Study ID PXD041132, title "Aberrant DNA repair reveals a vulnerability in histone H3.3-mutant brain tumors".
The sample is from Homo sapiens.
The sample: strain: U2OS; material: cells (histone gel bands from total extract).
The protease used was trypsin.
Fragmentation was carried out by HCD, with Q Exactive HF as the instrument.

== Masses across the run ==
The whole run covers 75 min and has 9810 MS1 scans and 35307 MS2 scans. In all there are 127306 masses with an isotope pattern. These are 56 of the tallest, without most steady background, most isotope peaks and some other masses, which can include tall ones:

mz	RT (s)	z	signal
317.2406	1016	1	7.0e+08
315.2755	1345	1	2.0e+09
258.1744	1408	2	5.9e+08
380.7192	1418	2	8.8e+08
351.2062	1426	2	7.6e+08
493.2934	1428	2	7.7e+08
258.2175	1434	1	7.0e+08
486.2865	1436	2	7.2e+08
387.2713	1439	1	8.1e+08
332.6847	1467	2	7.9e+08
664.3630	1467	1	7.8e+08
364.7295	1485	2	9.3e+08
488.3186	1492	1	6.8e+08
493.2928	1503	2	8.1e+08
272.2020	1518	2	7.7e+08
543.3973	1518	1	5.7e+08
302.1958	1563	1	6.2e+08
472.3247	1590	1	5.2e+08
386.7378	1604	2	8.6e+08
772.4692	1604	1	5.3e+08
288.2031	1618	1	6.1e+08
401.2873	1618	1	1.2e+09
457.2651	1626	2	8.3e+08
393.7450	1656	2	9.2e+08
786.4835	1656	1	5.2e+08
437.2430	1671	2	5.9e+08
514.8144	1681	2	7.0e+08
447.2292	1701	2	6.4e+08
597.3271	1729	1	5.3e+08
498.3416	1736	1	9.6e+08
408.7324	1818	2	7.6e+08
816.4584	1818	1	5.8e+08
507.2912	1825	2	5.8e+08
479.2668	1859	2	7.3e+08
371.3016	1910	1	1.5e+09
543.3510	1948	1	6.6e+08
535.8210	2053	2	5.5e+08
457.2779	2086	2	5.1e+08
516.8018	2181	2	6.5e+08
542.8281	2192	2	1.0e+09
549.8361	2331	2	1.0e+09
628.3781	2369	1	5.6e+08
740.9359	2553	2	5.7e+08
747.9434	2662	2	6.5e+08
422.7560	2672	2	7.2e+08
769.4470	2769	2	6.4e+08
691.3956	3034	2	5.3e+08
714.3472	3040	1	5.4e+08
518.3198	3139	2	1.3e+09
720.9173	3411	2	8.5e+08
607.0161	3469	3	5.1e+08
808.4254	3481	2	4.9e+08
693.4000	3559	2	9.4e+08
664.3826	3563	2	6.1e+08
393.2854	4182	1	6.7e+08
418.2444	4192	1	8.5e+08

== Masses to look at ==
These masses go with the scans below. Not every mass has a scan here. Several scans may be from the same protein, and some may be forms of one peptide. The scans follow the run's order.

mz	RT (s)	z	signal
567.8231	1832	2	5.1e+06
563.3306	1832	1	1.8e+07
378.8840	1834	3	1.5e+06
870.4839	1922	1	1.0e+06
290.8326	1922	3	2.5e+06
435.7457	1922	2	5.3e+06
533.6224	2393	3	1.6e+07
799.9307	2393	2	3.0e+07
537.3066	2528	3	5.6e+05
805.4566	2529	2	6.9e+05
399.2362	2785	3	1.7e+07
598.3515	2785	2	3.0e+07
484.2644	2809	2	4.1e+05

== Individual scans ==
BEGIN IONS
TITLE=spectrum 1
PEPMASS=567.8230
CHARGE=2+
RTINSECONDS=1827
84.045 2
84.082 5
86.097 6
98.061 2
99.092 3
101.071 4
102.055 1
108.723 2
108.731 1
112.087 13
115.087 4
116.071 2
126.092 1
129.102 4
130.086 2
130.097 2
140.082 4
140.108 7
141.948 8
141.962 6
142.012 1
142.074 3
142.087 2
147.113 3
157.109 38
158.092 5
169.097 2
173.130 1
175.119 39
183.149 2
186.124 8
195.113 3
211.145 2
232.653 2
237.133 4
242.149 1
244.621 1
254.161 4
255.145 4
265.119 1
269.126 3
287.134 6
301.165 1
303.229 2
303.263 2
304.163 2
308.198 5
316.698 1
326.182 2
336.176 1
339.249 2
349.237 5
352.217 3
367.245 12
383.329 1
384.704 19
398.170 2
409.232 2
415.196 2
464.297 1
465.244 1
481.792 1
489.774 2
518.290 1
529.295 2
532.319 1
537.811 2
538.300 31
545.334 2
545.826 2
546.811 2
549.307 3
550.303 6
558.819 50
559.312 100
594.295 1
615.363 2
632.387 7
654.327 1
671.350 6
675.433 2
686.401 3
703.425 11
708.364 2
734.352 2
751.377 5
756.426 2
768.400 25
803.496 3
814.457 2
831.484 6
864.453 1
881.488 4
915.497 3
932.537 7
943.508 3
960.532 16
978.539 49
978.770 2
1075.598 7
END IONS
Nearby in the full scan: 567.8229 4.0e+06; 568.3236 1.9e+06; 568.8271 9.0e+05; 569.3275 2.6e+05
Labelled peaks:
mz,ion
175.119,y(1) +R
304.163,y(2) +E
671.350,y(6)
336.176,y(6)^2
768.400,y(7) +P
384.704,y(7)^2
881.488,y(8) +L
978.539,y(9) +P
489.774,y(9)^2
254.161,b(2) +RP
367.245,b(3) +L
464.297,b(4) +P
632.387,b(6) +PA
316.698,b(6)^2
703.425,b(7) +A
352.217,b(7)^2
831.484,b(8) +Q
960.532,b(9) +E
157.109,y(1)-H2O
158.092,y(1)-NH3
287.134,y(2)-NH3
415.196,y(3)-NH3
654.327,y(6)-NH3
751.377,y(7)-NH3
864.453,y(8)-NH3
237.133,b(2)-NH3
349.237,b(3)-H2O
615.363,b(6)-NH3
686.401,b(7)-NH3
814.457,b(8)-NH3
943.508,b(9)-NH3
339.249,a(3)
675.433,a(7)
932.537,a(9)
558.819,parent-H2O^2
559.312,parent-NH3^2
169.097,internal-PA
183.149,internal-PL-CO
195.113,internal-PP
211.145,internal-PL
308.198,internal-PLP
465.244,internal-PPAAQ
84.045,immonium E-H2O
86.097,immonium L/I
101.071,immonium Q
102.055,immonium E
112.087,immonium R-NH3
Leading candidate: RPLPPAAQER
Assignment confidence: 0.99
Protein: Thymidylate synthase (TYMS, P04818)

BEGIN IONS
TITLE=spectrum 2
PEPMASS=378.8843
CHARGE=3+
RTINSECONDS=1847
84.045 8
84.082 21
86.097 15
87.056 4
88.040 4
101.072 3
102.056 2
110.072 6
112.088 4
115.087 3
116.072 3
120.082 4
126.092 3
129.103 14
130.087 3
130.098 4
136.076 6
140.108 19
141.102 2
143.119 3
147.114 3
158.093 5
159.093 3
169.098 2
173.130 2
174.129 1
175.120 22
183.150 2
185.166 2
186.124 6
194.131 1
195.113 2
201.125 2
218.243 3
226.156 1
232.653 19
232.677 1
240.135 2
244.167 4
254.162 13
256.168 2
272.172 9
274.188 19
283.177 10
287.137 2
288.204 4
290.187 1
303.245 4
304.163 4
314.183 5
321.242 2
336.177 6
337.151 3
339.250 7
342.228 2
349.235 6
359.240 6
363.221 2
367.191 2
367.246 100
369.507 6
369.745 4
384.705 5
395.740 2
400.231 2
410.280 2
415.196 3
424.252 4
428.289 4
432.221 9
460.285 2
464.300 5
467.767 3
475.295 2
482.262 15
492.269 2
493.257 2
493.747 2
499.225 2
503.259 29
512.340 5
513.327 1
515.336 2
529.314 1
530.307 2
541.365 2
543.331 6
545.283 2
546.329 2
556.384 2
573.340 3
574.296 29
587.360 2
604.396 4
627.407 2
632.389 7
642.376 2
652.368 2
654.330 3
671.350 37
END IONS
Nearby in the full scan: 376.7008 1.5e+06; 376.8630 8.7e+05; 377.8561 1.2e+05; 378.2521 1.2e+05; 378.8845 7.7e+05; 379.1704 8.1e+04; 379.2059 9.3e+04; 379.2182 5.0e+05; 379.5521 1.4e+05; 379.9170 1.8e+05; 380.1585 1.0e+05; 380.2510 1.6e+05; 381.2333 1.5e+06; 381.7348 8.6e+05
Same neutral mass as scan 1, at another charge and at about the same time. The peaks in common include scan 1's b(3), b(4), b(6), y(1), y(2), y(6), y(6)^2 and y(7)^2.
Labelled peaks:
mz,ion
175.120,y(1) +R
304.163,y(2) +E
432.221,y(3) +Q
503.259,y(4) +A
574.296,y(5) +A
671.350,y(6) +P
336.177,y(6)^2
384.705,y(7)^2 +P
254.162,b(2) +RP
367.246,b(3) +L
464.300,b(4) +P
232.653,b(4)^2
632.389,b(6) +PA
158.093,y(1)-NH3
287.137,y(2)-NH3
415.196,y(3)-NH3
349.235,b(3)-H2O
272.172,b(5)-H2O^2
339.250,a(3)
604.396,a(6)
141.102,internal-PA-CO
169.098,internal-PA
195.113,internal-PP
240.135,internal-PAA
84.045,immonium E-H2O
86.097,immonium L/I
101.072,immonium Q
102.056,immonium E
112.088,immonium R-NH3
Leading candidate: RPLPPAAQER
Assignment confidence: 0.99
Protein: Thymidylate synthase (TYMS, P04818)

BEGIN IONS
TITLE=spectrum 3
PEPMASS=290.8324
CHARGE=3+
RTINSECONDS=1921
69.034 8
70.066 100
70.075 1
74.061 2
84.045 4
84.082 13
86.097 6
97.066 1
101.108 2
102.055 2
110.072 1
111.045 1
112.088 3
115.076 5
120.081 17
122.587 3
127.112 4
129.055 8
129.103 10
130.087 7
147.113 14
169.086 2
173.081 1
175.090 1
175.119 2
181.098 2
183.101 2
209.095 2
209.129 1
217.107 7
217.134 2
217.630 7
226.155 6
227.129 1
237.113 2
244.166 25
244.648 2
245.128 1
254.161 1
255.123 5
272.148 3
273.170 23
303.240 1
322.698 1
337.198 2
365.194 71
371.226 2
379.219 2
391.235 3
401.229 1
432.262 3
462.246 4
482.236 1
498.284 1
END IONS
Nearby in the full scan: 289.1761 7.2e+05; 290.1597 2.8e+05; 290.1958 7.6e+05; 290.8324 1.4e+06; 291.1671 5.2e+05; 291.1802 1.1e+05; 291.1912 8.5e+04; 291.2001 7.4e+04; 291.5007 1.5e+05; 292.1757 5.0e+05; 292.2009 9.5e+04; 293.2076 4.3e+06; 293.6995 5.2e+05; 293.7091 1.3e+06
Labelled peaks:
mz,ion
147.113,y(1) +K
74.061,y(1)^2
244.166,y(2) +P
122.587,y(2)^2
391.235,y(3) +F
244.648,y(4)^2 +P
322.698,y(5)^2 +R
371.226,y(6)^2 +P
129.103,y(1)-H2O
130.087,y(1)-NH3
226.155,y(2)-H2O
209.095,b(2)-H2O
365.194,b(3)-H2O
183.101,b(3)-H2O^2
462.246,b(4)-H2O
102.055,a(1)
217.134,internal-PF-CO
245.128,internal-PF
254.161,internal-PR
401.229,internal-RPF
498.284,internal-PRPF
70.066,immonium P
84.045,immonium E-H2O
84.082,immonium K-NH3
101.108,immonium K
112.088,immonium R-NH3
120.081,immonium F
Leading candidate: EPRPFPK
Assignment confidence: 0.99
Protein: Thymidylate synthase (TYMS, P04818)

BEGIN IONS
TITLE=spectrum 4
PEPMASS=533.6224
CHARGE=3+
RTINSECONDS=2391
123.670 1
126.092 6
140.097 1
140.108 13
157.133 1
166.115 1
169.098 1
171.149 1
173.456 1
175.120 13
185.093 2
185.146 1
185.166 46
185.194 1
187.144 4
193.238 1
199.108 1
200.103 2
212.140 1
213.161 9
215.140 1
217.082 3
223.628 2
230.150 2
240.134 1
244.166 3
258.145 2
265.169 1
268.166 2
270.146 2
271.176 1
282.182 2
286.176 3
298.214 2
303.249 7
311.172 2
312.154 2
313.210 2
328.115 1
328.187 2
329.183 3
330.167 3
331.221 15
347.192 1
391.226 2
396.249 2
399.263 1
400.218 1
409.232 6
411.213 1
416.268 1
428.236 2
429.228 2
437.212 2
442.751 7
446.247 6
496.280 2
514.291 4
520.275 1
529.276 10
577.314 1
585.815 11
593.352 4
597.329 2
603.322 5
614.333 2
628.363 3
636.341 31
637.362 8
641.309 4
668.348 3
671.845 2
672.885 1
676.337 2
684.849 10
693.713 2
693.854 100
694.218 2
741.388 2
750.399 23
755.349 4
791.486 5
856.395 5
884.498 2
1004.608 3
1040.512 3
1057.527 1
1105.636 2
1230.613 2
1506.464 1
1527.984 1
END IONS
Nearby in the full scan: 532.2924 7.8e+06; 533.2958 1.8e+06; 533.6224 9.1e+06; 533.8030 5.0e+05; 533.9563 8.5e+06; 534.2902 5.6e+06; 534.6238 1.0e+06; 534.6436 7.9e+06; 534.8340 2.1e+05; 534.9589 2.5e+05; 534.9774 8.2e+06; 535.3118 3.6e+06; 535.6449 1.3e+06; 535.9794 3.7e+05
Labelled peaks:
mz,ion
175.120,y(1) +R
331.221,y(2) +R
166.115,y(2)^2
446.247,y(3) +D
223.628,y(3)^2
437.212,y(7)^2
1057.527,y(8) +K[+56.0262]
529.276,y(8)^2
585.815,y(9)^2 +I
636.341,y(10)^2 +T
693.854,y(11)^2 +D
750.399,y(12)^2 +I
213.161,b(2) +VI
328.187,b(3) +D
429.228,b(4) +T
577.314,b(10)^2
313.210,y(2)-H2O
428.236,y(3)-H2O
641.309,y(5)-NH3
755.349,y(6)-NH3
856.395,y(7)-NH3
1040.512,y(8)-NH3
520.275,y(8)-H2O^2
684.849,y(11)-H2O^2
741.388,y(12)-H2O^2
185.166,a(2)
187.144,internal-TI-CO
215.140,internal-TI
217.082,internal-DT
268.166,internal-K[+56.0262]T-H2O
286.176,internal-K[+56.0262]T
298.214,internal-IK[+56.0262]
312.154,internal-IDT-H2O
328.115,internal-PDD
330.167,internal-IDT
399.263,internal-TIK[+56.0262]
400.218,internal-K[+56.0262]TN
514.291,internal-DTIK[+56.0262]
Leading candidate: VIDTIK[+56.0262]TNPDDRR
Assignment confidence: 0.90
Protein: Thymidylate synthase (TYMS, P04818)

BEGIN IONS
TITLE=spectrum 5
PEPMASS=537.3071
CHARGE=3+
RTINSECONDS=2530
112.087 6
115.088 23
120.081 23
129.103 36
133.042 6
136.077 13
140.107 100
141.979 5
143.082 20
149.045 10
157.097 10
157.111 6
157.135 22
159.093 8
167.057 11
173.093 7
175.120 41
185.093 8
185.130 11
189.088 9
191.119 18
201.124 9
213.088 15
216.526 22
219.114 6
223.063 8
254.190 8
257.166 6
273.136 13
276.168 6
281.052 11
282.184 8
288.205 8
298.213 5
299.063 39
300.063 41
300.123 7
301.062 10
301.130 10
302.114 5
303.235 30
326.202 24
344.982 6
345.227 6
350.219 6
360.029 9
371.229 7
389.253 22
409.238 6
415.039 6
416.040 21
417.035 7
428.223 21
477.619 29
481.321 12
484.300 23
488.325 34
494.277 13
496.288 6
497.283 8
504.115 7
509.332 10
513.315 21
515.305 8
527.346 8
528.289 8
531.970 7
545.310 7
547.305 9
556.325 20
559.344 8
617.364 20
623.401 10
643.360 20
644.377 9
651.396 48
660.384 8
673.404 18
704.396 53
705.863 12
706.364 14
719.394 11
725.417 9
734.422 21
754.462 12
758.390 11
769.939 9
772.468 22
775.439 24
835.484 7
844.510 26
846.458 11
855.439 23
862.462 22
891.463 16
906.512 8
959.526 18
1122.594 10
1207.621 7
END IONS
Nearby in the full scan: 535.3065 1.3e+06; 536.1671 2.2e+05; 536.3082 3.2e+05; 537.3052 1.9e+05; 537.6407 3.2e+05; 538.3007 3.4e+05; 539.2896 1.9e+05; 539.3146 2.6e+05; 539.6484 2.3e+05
Labelled peaks:
mz,ion
175.120,y(1) +R
276.168,y(2) +T
389.253,y(3) +L
488.325,y(4) +V
617.364,y(5) +E
704.396,y(6) +S
775.439,y(7) +A
862.462,y(8) +S
959.526,y(9) +P
734.422,y(13)^2
769.939,y(14)^2 +A
143.082,b(2) +AA
651.396,b(6)
326.202,b(6)^2
835.484,b(8) +PS
906.512,b(9) +A
497.283,b(10)^2 +S
1122.594,b(11) +E
157.111,y(1)-H2O
725.417,y(13)-H2O^2
409.238,b(8)-H2O^2
115.088,a(2)
623.401,a(6)
112.087,immonium R-NH3
Leading candidate: AAARPK[+56.0262]PSASEVLTR
Assignment confidence: 0.90
Protein: Uncharacterized protein C15orf61 (C15orf61, A6NNL5)

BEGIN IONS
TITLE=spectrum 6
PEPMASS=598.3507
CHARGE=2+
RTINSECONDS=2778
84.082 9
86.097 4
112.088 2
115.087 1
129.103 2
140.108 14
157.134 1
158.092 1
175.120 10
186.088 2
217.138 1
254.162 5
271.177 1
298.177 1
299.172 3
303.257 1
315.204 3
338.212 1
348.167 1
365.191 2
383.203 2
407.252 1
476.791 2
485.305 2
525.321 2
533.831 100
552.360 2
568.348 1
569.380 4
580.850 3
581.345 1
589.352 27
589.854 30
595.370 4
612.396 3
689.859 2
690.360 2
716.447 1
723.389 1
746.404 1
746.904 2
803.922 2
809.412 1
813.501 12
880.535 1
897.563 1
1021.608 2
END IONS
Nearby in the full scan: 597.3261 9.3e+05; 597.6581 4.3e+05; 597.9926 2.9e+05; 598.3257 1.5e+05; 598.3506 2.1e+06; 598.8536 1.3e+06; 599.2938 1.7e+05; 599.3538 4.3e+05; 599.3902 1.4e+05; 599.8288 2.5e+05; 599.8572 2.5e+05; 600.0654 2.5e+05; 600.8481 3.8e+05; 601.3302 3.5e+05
Against scan 3, the neutral mass is about 325.21 Da heavier. Shifted by that mass, divided by the ion's charge: that scan's y(2) to 569.380 (y(4) here), y(3) to 716.447 (y(5) here), y(4)^2 to 407.252 (y(6)^2 here), y(5)^2 to 485.305 (y(7)^2 here), y(6)^2 to 533.831 (y(8)^2 here).
Labelled peaks:
mz,ion
175.120,y(1) +R
569.380,y(4) +PK[+56.0262]L
716.447,y(5) +F
813.501,y(6) +P
407.252,y(6)^2
485.305,y(7)^2 +R
533.831,y(8)^2 +P
383.203,b(3) +EPR
158.092,y(1)-NH3
271.177,y(2)-NH3
476.791,y(7)-NH3^2
525.321,y(8)-NH3^2
365.191,b(3)-H2O
589.352,parent-H2O^2
254.162,internal-PR
86.097,immonium L/I
112.088,immonium R-NH3
589.854,parent-H2O^2 iso1
Leading candidate: EPRPFPK[+56.0262]LR
Assignment confidence: 0.90
Protein: Thymidylate synthase (TYMS, P04818)

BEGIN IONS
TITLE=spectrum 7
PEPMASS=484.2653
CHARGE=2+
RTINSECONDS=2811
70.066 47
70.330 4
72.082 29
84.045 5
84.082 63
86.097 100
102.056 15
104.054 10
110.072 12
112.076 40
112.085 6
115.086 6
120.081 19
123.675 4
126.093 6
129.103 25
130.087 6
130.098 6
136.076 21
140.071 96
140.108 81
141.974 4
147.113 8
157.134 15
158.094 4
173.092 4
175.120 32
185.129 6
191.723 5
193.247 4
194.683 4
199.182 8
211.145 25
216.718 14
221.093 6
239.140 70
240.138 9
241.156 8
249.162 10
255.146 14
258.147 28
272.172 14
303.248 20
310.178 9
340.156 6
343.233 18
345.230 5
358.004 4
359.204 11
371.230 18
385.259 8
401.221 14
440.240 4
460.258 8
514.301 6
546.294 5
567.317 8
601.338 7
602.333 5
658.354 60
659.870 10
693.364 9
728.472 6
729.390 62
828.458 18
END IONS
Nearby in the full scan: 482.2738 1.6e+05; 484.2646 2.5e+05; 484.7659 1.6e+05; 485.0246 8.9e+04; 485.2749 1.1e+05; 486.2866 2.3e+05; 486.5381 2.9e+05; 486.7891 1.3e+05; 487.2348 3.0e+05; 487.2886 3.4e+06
Labelled peaks:
mz,ion
175.120,y(1) +R
272.172,y(2) +P
385.259,y(3) +L
514.301,y(4) +E
601.338,y(5) +S
658.354,y(6) +G
729.390,y(7) +A
828.458,y(8) +V
140.071,b(1) +[+42.0106]-P
239.140,b(2) +V
310.178,b(3) +A
158.094,y(1)-NH3
255.146,y(2)-NH3
112.076,a(1)
211.145,a(2)
70.066,immonium P
72.082,immonium V
84.045,immonium E-H2O
86.097,immonium L/I
102.056,immonium E
Leading candidate: [+42.0106]-PVAGSELPR
Assignment confidence: 0.99
Protein: Thymidylate synthase (TYMS, P04818)

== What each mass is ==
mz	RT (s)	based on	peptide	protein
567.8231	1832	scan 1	RPLPPAAQER	TYMS
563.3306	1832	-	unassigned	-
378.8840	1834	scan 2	RPLPPAAQER	TYMS
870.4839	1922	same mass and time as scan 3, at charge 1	EPRPFPK	TYMS
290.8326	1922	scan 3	EPRPFPK	TYMS
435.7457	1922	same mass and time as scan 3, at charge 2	EPRPFPK	TYMS
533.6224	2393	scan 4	VIDTIK[+56.0262]TNPDDRR	TYMS
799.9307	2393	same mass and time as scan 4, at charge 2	VIDTIK[+56.0262]TNPDDRR	TYMS
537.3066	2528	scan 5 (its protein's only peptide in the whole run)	AAARPK[+56.0262]PSASEVLTR	C15orf61 (rests on one peptide)
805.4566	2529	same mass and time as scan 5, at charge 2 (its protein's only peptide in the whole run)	AAARPK[+56.0262]PSASEVLTR	C15orf61 (rests on one peptide)
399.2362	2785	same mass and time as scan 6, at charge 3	EPRPFPK[+56.0262]LR	TYMS
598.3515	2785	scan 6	EPRPFPK[+56.0262]LR	TYMS
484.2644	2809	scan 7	[+42.0106]-PVAGSELPR	TYMS

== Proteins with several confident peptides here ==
- Scans 1, 2, 3, 4, 6 and 7: 5 peptides of Thymidylate synthase (TYMS, P04818). These scans cover residues 2-20, 164-176 and 272-280 of its 313 residues.